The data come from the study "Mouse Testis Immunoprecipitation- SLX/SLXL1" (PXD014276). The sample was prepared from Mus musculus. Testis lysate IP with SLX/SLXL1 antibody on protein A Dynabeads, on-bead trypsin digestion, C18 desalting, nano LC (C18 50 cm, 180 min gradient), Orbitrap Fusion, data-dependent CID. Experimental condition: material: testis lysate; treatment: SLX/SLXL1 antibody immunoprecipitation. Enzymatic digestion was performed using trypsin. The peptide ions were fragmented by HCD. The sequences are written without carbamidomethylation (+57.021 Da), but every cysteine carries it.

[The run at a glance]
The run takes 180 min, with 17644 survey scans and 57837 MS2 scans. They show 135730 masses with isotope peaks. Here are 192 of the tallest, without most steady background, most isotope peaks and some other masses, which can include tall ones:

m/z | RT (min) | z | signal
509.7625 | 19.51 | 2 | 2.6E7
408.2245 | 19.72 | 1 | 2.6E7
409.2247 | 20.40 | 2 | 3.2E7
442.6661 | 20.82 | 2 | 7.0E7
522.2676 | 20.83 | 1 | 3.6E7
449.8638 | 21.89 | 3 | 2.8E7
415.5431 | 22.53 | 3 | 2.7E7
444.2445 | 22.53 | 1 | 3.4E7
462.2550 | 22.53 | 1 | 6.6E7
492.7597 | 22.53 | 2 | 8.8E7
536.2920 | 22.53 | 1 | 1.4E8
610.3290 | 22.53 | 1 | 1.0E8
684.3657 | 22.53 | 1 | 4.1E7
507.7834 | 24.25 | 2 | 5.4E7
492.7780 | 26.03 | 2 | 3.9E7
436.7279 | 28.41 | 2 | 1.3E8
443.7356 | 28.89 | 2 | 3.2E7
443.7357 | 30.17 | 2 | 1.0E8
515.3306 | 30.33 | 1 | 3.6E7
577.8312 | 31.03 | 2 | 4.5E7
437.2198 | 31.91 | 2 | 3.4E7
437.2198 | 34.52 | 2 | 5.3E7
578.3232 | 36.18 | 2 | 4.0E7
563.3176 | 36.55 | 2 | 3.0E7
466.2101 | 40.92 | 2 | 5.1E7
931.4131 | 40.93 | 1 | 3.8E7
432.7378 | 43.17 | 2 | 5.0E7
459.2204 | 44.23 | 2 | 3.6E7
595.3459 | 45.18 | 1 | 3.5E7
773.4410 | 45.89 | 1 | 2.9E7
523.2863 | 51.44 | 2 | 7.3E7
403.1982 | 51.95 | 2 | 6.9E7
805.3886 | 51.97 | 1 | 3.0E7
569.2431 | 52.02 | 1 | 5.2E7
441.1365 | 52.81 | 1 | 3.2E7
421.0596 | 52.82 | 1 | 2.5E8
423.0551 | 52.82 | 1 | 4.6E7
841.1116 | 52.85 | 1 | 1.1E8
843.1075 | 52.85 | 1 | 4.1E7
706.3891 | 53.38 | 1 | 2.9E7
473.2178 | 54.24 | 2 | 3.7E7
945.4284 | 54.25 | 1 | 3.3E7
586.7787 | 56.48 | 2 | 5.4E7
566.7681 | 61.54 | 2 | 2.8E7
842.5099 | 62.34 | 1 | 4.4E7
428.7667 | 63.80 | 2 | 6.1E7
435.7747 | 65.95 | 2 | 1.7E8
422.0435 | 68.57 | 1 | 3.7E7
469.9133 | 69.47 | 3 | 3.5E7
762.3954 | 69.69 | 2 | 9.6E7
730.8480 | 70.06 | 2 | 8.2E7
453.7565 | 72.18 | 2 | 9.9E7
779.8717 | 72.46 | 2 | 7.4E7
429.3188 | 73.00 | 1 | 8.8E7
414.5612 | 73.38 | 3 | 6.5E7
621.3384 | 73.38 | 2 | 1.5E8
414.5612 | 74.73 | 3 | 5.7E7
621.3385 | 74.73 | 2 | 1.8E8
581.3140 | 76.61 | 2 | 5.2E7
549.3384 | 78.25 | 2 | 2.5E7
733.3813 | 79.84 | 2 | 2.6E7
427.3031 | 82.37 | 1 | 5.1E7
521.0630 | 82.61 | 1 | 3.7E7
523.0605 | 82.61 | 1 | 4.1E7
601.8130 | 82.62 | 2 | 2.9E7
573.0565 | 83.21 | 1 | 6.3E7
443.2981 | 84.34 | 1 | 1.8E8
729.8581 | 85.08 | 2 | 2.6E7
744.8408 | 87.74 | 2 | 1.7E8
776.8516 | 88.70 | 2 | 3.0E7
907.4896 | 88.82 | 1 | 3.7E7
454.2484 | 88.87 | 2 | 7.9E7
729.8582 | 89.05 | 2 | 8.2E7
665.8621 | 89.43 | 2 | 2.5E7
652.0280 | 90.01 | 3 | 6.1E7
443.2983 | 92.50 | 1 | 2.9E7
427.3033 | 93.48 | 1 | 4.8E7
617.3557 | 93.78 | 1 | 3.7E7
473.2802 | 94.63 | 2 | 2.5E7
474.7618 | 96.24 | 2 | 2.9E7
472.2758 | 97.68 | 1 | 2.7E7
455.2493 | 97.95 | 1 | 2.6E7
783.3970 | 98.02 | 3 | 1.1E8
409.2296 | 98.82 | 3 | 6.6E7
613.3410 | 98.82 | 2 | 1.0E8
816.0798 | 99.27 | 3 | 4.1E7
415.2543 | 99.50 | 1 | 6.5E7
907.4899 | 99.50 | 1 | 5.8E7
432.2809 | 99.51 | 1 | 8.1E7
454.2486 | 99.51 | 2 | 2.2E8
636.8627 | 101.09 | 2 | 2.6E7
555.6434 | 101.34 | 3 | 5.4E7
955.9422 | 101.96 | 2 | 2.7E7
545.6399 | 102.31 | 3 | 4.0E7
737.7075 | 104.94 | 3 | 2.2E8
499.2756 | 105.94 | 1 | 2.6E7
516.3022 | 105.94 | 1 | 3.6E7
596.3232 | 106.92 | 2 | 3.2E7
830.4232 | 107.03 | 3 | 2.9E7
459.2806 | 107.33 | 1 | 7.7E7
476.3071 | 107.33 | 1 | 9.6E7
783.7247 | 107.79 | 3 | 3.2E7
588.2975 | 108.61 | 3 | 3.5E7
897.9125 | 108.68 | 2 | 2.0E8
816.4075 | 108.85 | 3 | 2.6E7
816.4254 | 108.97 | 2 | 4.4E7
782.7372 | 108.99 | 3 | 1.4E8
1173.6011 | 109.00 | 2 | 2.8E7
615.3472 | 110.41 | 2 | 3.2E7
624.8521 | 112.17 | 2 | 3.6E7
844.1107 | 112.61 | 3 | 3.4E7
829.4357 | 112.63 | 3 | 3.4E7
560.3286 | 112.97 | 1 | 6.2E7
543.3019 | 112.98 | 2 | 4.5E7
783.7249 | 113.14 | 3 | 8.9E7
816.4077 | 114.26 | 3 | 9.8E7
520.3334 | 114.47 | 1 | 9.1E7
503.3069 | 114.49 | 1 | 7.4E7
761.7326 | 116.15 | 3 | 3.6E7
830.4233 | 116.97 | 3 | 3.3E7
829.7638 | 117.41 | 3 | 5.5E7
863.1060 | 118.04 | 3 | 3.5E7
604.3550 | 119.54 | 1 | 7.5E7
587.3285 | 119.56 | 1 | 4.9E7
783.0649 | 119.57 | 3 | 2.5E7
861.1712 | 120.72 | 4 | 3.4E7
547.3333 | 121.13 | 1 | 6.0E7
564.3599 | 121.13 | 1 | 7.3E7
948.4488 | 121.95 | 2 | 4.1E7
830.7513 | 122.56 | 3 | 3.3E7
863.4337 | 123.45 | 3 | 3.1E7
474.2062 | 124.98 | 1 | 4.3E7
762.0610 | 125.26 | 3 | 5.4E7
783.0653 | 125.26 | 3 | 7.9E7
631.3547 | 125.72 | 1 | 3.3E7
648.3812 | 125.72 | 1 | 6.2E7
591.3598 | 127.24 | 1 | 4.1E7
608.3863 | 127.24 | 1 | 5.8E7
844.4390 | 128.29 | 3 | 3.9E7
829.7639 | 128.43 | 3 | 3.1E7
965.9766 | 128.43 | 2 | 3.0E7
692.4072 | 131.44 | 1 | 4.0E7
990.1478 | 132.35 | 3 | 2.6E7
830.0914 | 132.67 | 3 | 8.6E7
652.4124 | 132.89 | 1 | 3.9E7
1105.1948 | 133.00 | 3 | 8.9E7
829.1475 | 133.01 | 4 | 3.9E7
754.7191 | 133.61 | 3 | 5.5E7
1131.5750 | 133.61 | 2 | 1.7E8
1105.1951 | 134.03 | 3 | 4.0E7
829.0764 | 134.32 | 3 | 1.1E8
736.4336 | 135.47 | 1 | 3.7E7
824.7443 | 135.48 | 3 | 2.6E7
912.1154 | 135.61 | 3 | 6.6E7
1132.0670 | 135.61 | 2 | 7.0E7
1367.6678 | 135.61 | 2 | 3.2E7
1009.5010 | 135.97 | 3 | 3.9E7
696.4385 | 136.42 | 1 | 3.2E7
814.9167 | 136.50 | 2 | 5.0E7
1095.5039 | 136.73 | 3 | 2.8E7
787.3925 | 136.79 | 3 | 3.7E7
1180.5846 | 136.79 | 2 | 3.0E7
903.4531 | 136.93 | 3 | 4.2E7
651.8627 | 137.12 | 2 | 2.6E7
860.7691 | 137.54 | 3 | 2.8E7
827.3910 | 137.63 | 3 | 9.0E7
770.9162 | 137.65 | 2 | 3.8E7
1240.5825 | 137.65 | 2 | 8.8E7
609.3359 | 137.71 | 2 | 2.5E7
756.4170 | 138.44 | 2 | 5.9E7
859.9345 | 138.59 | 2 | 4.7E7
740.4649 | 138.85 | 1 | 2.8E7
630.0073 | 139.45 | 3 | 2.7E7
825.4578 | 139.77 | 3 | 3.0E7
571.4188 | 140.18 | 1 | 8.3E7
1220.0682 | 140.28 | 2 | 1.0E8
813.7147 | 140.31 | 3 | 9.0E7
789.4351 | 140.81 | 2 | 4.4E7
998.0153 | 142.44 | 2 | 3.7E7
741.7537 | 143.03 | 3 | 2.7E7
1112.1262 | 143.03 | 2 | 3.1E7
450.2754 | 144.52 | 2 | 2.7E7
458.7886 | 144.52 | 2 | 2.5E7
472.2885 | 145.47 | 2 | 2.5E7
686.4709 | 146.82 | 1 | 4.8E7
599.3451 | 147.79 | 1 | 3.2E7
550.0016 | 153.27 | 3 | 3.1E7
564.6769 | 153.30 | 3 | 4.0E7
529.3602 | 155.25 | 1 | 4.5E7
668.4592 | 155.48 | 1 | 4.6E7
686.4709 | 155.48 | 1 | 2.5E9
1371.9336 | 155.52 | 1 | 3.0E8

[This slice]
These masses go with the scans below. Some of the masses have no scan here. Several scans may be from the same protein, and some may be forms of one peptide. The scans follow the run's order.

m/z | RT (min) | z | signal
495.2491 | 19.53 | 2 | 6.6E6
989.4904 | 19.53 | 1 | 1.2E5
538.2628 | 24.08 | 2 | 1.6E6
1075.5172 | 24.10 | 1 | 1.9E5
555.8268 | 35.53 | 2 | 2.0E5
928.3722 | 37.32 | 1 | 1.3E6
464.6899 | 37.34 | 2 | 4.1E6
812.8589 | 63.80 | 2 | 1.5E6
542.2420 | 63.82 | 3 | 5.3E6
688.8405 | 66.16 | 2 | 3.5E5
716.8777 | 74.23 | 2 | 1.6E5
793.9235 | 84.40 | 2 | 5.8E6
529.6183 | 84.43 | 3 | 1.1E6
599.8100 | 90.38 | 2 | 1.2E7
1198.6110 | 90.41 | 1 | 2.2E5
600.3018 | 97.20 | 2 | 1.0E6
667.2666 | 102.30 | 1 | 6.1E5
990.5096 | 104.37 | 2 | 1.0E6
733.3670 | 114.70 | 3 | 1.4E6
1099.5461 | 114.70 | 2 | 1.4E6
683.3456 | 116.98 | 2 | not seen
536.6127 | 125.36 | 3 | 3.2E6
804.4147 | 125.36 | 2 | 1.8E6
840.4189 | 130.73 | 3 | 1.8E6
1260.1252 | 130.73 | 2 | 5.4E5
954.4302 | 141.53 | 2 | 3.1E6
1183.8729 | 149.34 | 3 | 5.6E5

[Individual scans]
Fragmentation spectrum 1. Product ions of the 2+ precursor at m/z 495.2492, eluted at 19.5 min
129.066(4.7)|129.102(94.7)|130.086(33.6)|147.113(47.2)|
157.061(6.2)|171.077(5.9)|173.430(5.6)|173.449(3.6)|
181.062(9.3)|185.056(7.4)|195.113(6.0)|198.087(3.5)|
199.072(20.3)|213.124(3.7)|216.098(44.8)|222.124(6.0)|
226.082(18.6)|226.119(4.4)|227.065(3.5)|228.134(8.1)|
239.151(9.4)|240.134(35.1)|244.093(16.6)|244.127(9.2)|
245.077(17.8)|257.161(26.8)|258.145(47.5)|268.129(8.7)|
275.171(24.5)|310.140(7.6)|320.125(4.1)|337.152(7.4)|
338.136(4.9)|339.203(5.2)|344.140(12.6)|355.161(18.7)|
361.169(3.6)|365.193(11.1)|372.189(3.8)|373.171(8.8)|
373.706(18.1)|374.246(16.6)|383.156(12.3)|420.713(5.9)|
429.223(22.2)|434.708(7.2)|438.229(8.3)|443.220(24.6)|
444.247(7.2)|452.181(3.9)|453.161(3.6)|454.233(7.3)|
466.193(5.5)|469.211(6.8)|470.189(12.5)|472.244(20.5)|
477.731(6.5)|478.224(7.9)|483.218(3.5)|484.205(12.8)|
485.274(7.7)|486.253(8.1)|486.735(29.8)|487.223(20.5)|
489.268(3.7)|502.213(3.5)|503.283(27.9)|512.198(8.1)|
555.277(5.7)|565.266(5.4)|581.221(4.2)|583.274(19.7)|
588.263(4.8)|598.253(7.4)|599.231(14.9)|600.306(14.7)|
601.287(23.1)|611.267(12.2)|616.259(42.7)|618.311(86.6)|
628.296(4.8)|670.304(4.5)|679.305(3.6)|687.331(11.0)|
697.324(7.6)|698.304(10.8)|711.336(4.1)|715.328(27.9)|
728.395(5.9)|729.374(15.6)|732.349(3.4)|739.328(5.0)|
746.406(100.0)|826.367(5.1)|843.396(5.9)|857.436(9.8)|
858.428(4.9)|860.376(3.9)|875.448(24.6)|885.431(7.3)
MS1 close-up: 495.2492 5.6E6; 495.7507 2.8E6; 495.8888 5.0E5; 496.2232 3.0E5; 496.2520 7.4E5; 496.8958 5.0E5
Peak annotations: y1-H2O (129.102); y1-NH3 (130.086); y1 (147.113); a2 (216.098); b2-H2O (226.082); b2-NH3 (227.065); int(VQ) (228.134); b2 (244.093); int(DE) (245.077); y2-H2O (257.161); y2-NH3 (258.145); y2 (275.171); b3-NH3 (355.161); y6-NH3²⁺ (365.193); b3 (372.189); int(EKD) (373.171); y6²⁺ (373.706); y7-H2O²⁺ (429.223); y7²⁺ (438.229); b4-NH3 (470.189); int(KDEV) (472.244); y4-H2O (485.274); y4-NH3 (486.253); precursor-NH3²⁺ (486.735); int(EKDE) (502.213); y4 (503.283); a5 (588.263); b5-H2O (598.253); b5-NH3 (599.231); y5-H2O (600.306); y5-NH3 (601.287); b5 (616.259); y5 (618.311); a6 (687.331); b6-H2O (697.324); b6-NH3 (698.304); b6 (715.328); y6-H2O (728.395); y6-NH3 (729.374); y6 (746.406); b7-NH3 (826.367); y7-H2O (857.436); y7-NH3 (858.428); y7 (875.448)
Ranking:
* NEKDEVQK, 99%
From: Afadin- and alpha-actinin-binding protein (Ssx2ip, Q8VC66)

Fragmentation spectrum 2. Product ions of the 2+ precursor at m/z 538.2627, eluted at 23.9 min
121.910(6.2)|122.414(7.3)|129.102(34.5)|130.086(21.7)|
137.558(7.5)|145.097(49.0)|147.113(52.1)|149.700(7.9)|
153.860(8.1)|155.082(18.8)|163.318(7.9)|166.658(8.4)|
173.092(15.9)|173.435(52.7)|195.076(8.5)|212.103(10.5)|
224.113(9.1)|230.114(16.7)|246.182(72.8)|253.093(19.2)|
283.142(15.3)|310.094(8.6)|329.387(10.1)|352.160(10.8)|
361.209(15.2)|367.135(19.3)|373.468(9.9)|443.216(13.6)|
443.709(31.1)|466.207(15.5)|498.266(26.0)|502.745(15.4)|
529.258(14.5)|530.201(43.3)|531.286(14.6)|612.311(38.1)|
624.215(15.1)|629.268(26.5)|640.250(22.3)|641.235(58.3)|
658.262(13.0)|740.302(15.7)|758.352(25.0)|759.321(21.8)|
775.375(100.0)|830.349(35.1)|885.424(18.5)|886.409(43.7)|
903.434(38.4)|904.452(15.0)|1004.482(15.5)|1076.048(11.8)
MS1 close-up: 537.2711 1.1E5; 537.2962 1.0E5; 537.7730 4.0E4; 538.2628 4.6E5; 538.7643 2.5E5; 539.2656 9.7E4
Peak annotations: y1-H2O (129.102); y1-NH3 (130.086); a2 (145.097); y1 (147.113); b2-H2O (155.082); b2 (173.092); int(TQ-H2O) (212.103); int(TQ) (230.114); y2 (246.182); int(HD) (253.093); b3-H2O (283.142); int(HDV) (352.160); y3 (361.209); int(NHD) (367.135); y7-H2O²⁺ (443.216); y7-NH3²⁺ (443.709); int(NHDV) (466.207); y4 (498.266); y8²⁺ (502.745); precursor-H2O²⁺ (529.258); int(YNHD) (530.201); y5 (612.311); y6-NH3 (758.352); y6 (775.375); b7 (830.349); y7-H2O (885.424); y7-NH3 (886.409); y7 (903.434); y8 (1004.482)
Ranking:
* ATQYNHDVK, 99%
From: Afadin- and alpha-actinin-binding protein (Ssx2ip, Q8VC66)

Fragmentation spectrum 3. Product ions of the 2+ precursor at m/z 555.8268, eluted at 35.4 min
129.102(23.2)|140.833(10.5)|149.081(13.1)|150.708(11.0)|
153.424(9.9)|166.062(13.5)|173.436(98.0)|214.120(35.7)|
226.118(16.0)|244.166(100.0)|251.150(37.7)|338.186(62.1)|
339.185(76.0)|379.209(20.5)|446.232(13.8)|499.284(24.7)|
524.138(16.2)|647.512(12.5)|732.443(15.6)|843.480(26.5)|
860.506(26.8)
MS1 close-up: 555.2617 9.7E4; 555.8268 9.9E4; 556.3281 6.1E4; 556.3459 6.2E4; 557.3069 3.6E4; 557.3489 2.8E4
Peak annotations: y1-H2O (129.102); b2 (251.150); b3 (379.209); y8²⁺ (499.284); y6 (732.443); y7-NH3 (843.480); y7 (860.506)
Ranking:
* LHQLVMNKK, 90%
From: Afadin- and alpha-actinin-binding protein (Ssx2ip, Q8VC66)

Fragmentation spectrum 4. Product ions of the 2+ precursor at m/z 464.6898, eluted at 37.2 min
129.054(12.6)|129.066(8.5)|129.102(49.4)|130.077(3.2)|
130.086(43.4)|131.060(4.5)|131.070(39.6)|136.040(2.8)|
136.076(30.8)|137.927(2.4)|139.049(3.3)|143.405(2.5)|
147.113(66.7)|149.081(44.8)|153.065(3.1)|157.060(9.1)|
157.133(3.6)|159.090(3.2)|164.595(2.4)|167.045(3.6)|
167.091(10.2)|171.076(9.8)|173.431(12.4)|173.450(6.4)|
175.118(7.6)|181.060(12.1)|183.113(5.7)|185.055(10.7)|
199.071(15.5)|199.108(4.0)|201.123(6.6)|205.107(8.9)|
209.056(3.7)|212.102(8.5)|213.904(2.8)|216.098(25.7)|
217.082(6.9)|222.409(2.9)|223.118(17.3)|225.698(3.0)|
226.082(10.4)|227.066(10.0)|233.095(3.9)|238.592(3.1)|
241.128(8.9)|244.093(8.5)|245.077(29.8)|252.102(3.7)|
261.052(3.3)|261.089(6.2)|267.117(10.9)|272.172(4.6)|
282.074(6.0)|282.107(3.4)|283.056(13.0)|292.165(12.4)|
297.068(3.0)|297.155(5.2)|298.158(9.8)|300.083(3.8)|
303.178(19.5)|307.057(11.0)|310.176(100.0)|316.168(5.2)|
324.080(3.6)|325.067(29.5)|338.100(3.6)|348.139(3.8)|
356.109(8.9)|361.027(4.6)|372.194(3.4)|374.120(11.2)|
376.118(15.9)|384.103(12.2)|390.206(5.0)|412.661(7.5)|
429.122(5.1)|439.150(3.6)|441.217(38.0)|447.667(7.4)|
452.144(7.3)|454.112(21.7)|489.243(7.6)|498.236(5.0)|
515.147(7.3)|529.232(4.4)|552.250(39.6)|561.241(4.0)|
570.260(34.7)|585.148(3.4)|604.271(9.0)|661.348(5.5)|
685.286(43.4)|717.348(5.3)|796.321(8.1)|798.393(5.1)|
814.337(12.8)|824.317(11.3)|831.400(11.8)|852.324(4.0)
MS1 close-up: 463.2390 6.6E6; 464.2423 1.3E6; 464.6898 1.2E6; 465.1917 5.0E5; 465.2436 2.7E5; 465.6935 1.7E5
Peak annotations: y1-H2O (129.102); y1-NH3 (130.086); Imm-Y (136.076); y1 (147.113); a2 (216.098); b2-H2O (226.082); b2-NH3 (227.066); b2 (244.093); y2-H2O (292.165); y2 (310.176); int(EDE-H2O) (356.109); int(EDE) (374.120); int(DEM) (376.118); y3 (441.217); y4-H2O (552.250); y4 (570.260); y5 (685.286); y6-H2O (796.321); y6 (814.337)
Ranking:
* NEDEMYK, 99%
From: Afadin- and alpha-actinin-binding protein (Ssx2ip, Q8VC66)

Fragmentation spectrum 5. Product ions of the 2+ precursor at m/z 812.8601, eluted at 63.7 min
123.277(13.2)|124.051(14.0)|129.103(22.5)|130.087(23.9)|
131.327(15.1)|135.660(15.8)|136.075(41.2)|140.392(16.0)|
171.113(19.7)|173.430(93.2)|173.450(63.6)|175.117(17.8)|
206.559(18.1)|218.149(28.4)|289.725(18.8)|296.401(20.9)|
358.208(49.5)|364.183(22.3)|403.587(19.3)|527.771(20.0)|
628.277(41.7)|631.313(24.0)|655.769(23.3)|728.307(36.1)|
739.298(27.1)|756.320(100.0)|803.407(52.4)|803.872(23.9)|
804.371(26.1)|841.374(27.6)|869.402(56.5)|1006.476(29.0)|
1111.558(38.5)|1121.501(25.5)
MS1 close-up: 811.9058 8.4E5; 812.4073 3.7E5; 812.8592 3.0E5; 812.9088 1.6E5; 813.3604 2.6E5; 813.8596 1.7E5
Peak annotations: y1-H2O (129.103); y1-NH3 (130.087); Imm-Y (136.075); b2 (171.113); y2 (218.149); y3-NH3 (364.183); y5 (628.277); y6-NH3 (739.298); y6 (756.320); y7 (869.402); y8 (1006.476); y9 (1121.501)
Ranking:
* LGSDMDHLQSCYAK, 99%
From: Afadin- and alpha-actinin-binding protein (Ssx2ip, Q8VC66)

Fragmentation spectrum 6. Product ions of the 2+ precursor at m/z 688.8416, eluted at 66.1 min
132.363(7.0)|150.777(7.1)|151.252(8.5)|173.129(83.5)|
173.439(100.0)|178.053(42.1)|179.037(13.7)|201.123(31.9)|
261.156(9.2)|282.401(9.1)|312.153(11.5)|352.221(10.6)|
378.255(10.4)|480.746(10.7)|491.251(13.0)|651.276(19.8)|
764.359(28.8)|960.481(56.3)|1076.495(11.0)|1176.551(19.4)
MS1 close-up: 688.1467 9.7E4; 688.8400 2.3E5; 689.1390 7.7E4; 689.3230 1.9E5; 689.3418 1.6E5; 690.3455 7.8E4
Peak annotations: a2 (173.129); b2 (201.123); y2 (261.156); int(DPV) (312.153); y8²⁺ (480.746); y4 (491.251); y5 (651.276); y6 (764.359); y8 (960.481); y10 (1176.551)
Ranking:
* TVTDPVLCTENK, 99%
From: Afadin- and alpha-actinin-binding protein (Ssx2ip, Q8VC66)

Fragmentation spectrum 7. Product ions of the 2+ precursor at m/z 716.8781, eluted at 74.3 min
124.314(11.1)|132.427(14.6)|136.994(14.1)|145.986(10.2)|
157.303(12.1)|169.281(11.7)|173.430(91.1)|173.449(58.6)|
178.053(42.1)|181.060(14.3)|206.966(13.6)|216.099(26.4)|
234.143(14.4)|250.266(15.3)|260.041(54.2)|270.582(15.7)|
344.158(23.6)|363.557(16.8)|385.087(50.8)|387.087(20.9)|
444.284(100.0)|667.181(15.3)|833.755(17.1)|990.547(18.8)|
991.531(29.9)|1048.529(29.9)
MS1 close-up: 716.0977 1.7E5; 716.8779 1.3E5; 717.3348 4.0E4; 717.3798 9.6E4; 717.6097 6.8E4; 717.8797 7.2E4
Peak annotations: b2 (216.099); y2 (234.143); b3 (344.158); y4 (444.284)
Ranking:
* SQQVLCSSVPLSK, 75%
From: Afadin- and alpha-actinin-binding protein (Ssx2ip, Q8VC66), if the peptide is right

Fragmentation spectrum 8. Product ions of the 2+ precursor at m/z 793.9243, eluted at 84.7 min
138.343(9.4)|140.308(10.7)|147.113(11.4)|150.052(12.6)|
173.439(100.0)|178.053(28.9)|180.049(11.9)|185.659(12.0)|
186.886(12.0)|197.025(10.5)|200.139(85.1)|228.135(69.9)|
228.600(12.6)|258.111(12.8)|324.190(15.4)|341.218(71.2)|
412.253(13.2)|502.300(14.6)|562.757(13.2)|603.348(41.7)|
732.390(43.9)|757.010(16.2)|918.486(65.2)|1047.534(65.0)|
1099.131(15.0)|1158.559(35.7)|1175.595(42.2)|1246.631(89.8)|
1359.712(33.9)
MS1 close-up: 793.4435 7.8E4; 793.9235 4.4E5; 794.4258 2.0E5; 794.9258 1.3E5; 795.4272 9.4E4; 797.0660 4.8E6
Peak annotations: y1 (147.113); a2 (200.139); b2 (228.135); int(QE) (258.111); b3-NH3 (324.190); b3 (341.218); b4 (412.253); y4 (502.300); y5 (603.348); y6 (732.390); y8 (918.486); y9 (1047.534); y10-NH3 (1158.559); y10 (1175.595); y11 (1246.631); y12 (1359.712)
Ranking:
* NLLAQESVETQNLK, 99%
From: Afadin- and alpha-actinin-binding protein (Ssx2ip, Q8VC66)

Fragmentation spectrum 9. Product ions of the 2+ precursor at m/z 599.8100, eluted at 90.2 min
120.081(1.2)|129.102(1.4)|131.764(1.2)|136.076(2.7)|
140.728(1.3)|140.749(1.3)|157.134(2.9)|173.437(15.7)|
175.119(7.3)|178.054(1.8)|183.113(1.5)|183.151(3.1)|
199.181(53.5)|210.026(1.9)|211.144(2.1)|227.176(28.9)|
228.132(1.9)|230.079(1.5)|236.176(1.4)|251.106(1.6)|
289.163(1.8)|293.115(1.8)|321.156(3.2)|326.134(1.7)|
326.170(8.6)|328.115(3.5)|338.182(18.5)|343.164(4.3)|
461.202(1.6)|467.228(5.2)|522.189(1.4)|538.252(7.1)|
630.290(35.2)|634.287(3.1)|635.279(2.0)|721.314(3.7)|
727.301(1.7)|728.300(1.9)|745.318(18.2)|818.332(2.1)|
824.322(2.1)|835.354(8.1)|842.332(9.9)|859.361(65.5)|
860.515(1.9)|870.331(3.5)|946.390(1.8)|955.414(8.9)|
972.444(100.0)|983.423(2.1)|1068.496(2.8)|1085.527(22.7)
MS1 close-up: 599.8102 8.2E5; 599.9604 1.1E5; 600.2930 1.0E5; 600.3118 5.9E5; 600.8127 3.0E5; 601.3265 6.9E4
Peak annotations: Imm-Y (136.076); y1 (175.119); a2 (199.181); b2 (227.176); int(ND) (230.079); int(YE) (293.115); y2-NH3 (321.156); y2 (338.182); int(LND) (343.164); y3 (467.228); y4 (630.290); y5-H2O (727.301); y5 (745.318); y6-NH3 (842.332); y6 (859.361); y7-NH3 (955.414); y7 (972.444); y8-NH3 (1068.496); y8 (1085.527)
Ranking:
* ILLNDYEYR, 99%
From: Afadin- and alpha-actinin-binding protein (Ssx2ip, Q8VC66)

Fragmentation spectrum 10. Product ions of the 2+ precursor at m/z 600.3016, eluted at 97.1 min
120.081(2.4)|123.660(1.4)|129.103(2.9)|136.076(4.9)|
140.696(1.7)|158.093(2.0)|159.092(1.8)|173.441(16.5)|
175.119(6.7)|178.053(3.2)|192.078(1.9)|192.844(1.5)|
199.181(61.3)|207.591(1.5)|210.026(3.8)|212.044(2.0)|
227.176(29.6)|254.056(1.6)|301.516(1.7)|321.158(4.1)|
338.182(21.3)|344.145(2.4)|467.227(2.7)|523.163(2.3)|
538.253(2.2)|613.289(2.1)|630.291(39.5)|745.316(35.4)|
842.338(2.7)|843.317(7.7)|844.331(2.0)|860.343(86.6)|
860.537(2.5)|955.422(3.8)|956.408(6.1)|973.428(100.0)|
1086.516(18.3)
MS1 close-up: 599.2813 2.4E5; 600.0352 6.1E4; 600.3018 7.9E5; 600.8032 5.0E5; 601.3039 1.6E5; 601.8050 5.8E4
Compared with scan 9, this peptide measures about 0.98 Da heavier. The peaks in common include that scan's b2, y1, y2, y3, y4 and y5. Moved by the same mass: that scan's y6 to 860.343, y7 to 973.428, y8 to 1086.516.
Peak annotations: Imm-Y (136.076); y1-NH3 (158.093); y1 (175.119); a2 (199.181); b2 (227.176); y2-NH3 (321.158); y2 (338.182); int(LN(deam)D) (344.145); y3 (467.227); y4 (630.291); y5 (745.316); y6-H2O (842.338); y6-NH3 (843.317); y6 (860.343); y7-H2O (955.422); y7-NH3 (956.408); y7 (973.428); y8 (1086.516)
Ranking:
* ILLN(deam)DYEYR, 99%
From: Afadin- and alpha-actinin-binding protein (Ssx2ip, Q8VC66)

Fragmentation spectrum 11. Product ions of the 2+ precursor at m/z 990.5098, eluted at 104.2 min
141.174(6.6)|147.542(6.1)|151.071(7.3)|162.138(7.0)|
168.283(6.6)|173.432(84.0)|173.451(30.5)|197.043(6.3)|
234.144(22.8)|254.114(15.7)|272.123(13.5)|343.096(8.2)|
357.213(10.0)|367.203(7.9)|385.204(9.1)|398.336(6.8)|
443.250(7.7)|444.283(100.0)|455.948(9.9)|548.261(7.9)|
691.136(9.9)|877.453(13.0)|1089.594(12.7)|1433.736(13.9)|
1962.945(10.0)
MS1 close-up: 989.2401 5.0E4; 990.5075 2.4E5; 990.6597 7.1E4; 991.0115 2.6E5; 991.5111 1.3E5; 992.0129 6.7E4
Peak annotations: y2 (234.144); b3-H2O (254.114); b3 (272.123); a4 (357.213); b4-H2O (367.203); b4 (385.204); y4 (444.283); b5 (548.261); y8 (877.453); y10 (1089.594)
Ranking:
* PSSLYSQQVLCSSVPLSK, 90%
From: Afadin- and alpha-actinin-binding protein (Ssx2ip, Q8VC66)

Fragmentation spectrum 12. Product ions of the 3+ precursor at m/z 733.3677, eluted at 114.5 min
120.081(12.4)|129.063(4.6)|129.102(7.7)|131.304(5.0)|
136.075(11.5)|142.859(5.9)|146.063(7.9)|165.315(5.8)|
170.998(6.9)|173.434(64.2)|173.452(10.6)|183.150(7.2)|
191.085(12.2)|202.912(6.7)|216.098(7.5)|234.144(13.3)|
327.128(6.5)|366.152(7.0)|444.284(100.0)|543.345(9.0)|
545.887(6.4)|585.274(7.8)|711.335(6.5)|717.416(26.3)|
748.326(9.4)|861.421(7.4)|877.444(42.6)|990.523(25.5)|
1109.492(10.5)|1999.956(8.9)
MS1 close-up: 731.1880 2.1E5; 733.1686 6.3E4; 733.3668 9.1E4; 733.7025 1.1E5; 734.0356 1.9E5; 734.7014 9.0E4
Against scan 11, the neutral mass is about 218.08 Da heavier. The peaks in common include scan 11's y2, y4 and y8.
Peak annotations: y1-H2O (129.102); Imm-Y (136.075); a2 (191.085); int(SQ) (216.098); y2 (234.144); y4 (444.284); y5 (543.345); b6-H2O (585.274); y7 (717.416); b7-H2O (748.326); y8 (877.444); y9 (990.523); b10 (1109.492)
Ranking:
* MSPSSLYSQQVLCSSVPLSK, 90%
From: Afadin- and alpha-actinin-binding protein (Ssx2ip, Q8VC66)

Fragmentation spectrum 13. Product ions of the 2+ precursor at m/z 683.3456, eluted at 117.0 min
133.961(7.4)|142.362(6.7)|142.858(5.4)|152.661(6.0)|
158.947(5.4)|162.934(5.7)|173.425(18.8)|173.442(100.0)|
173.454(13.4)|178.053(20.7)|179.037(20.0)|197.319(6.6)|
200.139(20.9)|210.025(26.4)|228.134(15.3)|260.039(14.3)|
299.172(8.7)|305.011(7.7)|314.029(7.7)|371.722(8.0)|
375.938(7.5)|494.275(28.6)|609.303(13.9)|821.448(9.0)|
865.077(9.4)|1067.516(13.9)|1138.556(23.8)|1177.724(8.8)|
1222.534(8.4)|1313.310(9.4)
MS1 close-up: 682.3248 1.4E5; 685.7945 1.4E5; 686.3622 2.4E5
Peak annotations: a2 (200.139); b2 (228.134); b3 (299.172); y4 (494.275); y5 (609.303); y7 (821.448); y9 (1067.516); y10 (1138.556)
Ranking:
* NIAMDVLN(deam)YVGR, 90%
From: Afadin- and alpha-actinin-binding protein (Ssx2ip, Q8VC66)

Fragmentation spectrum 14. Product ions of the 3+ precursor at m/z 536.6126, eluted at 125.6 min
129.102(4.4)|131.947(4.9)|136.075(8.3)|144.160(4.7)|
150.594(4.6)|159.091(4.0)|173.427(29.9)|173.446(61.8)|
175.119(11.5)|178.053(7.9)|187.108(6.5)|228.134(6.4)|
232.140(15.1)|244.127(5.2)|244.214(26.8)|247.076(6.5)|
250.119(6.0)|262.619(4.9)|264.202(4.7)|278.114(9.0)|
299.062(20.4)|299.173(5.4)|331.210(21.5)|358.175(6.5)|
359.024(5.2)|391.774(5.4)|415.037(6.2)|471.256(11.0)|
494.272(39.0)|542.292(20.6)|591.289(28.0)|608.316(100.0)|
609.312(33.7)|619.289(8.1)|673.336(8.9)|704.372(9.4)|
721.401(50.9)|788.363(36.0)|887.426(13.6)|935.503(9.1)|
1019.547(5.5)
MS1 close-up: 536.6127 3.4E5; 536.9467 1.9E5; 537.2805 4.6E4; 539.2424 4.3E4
Peak annotations: Imm-Y (136.075); y1 (175.119); int(NI) (228.134); y2 (232.140); b2 (244.127); int(MD) (247.076); int(NY-CO) (250.119); int(NY) (278.114); int(NIA) (299.173); y3 (331.210); b3 (358.175); b4 (471.256); y4 (494.272); b5 (542.292); y5-NH3 (591.289); y5 (608.316); b6 (673.336); y6-NH3 (704.372); y6 (721.401); b7 (788.363); b8 (887.426); y8 (935.503)
Ranking:
* DKNIAMDVLNYVGR, 99%
From: Afadin- and alpha-actinin-binding protein (Ssx2ip, Q8VC66)

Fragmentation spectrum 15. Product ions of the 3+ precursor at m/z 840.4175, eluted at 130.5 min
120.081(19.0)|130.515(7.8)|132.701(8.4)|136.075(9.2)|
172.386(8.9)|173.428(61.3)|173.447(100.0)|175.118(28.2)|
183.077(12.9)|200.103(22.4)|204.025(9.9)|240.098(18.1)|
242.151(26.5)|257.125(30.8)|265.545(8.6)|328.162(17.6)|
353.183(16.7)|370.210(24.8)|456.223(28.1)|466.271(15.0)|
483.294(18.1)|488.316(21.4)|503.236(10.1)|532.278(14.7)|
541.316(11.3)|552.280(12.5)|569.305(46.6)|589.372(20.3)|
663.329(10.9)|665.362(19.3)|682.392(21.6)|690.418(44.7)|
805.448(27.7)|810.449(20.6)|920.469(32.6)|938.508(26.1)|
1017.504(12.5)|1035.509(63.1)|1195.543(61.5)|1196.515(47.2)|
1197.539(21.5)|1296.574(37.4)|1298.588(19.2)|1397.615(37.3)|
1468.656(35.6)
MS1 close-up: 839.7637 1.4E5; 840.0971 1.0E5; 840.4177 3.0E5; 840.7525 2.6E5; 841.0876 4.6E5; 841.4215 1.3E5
Peak annotations: y1 (175.118); b2-NH3 (183.077); b2 (200.103); int(QL) (242.151); int(QQ) (257.125); b3 (328.162); int(QQL) (370.210); b4 (456.223); int(QQLL) (483.294); y4 (488.316); b5-NH3 (552.280); b5 (569.305); y5 (589.372); b6-NH3 (665.362); b6 (682.392); y6 (690.418); y7 (805.448); b7 (810.449); y8 (920.469); b8 (938.508); y9-H2O (1017.504); y9 (1035.509); y10 (1195.543); y11 (1296.574); y12 (1397.615); y13 (1468.656)
Ranking:
* AQQQLLQQLATTCDDDTTSLLR, 99%
From: a variant or close relative of Afadin- and alpha-actinin-binding protein (Ssx2ip, Q8VC66)

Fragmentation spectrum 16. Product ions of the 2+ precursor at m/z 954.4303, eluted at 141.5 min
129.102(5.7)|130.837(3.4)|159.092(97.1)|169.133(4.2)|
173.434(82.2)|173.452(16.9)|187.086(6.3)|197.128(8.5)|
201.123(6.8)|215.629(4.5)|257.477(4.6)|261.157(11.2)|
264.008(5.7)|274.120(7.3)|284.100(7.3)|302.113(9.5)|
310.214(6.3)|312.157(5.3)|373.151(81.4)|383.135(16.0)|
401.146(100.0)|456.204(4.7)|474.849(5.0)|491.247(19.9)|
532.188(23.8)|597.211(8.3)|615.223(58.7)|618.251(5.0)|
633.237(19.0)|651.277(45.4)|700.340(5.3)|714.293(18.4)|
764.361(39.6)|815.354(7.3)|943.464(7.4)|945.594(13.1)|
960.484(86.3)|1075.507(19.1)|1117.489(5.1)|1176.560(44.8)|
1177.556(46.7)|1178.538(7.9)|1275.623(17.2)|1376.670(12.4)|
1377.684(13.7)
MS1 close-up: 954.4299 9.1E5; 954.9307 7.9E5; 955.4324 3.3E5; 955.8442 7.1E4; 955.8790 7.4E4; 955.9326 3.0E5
Against scan 6, this peptide measures about 531.18 Da heavier. Recurring here: that scan's y2, y4, y5, y6, y8 and y10.
Peak annotations: y1-H2O (129.102); Imm-W (159.092); int(PV-CO) (169.133); int(PV) (197.128); int(TV) (201.123); y2 (261.157); int(DW-CO) (274.120); int(DW) (302.113); int(PVL) (310.214); int(DPV) (312.157); a3 (373.151); b3-H2O (383.135); b3 (401.146); y4 (491.247); b4 (532.188); b5-H2O (615.223); b5 (633.237); y5 (651.277); b6-H2O (714.293); y6 (764.361); y8-NH3 (943.464); y8 (960.484); y9 (1075.507); y10 (1176.560); y10 isotope (1177.556); y11 (1275.623); y12 (1376.670); y12 isotope (1377.684)
Ranking:
* (ac)-GDWMTVTDPVLCTENK, 99%
From: Afadin- and alpha-actinin-binding protein (Ssx2ip, Q8VC66)

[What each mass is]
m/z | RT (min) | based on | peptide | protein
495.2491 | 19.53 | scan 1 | NEKDEVQK | Ssx2ip
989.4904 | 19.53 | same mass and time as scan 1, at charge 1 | NEKDEVQK | Ssx2ip
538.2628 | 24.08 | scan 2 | ATQYNHDVK | Ssx2ip
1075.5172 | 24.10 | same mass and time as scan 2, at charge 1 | ATQYNHDVK | Ssx2ip
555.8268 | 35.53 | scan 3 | LHQLVMNKK | Ssx2ip
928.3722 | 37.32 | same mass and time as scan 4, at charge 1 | NEDEMYK | Ssx2ip
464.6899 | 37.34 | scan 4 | NEDEMYK | Ssx2ip
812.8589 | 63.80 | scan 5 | LGSDMDHLQSCYAK | Ssx2ip
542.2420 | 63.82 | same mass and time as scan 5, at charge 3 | LGSDMDHLQSCYAK | Ssx2ip
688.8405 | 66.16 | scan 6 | TVTDPVLCTENK | Ssx2ip
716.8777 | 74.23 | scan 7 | SQQVLCSSVPLSK (uncertain) | Ssx2ip, if the peptide is right
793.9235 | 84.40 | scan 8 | NLLAQESVETQNLK | Ssx2ip
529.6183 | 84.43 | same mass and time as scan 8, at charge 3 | NLLAQESVETQNLK | Ssx2ip
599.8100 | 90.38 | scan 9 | ILLNDYEYR | Ssx2ip
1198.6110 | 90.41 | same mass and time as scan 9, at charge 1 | ILLNDYEYR | Ssx2ip
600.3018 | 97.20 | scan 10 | ILLN(deam)DYEYR | Ssx2ip
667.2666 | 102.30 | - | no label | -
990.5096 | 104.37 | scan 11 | PSSLYSQQVLCSSVPLSK | Ssx2ip
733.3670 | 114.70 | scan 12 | MSPSSLYSQQVLCSSVPLSK | Ssx2ip
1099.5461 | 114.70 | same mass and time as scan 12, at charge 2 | MSPSSLYSQQVLCSSVPLSK | Ssx2ip
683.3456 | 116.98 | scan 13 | NIAMDVLN(deam)YVGR | Ssx2ip
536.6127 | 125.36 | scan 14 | DKNIAMDVLNYVGR | Ssx2ip
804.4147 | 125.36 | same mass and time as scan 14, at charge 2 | DKNIAMDVLNYVGR | Ssx2ip
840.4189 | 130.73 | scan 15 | AQQQLLQQLATTCDDDTTSLLR | a variant or close relative of Ssx2ip
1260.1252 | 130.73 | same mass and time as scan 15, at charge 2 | AQQQLLQQLATTCDDDTTSLLR | a variant or close relative of Ssx2ip
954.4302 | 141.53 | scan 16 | (ac)-GDWMTVTDPVLCTENK | Ssx2ip
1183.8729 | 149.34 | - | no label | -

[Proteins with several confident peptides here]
- Scans 1, 2, 3, 4, 5, 6, 8, 9, 10, 11, 12, 13, 14, 15 and 16: 14 peptides of Afadin- and alpha-actinin-binding protein (Ssx2ip, Q8VC66) or of its close relatives. Scan 7 may belong here too.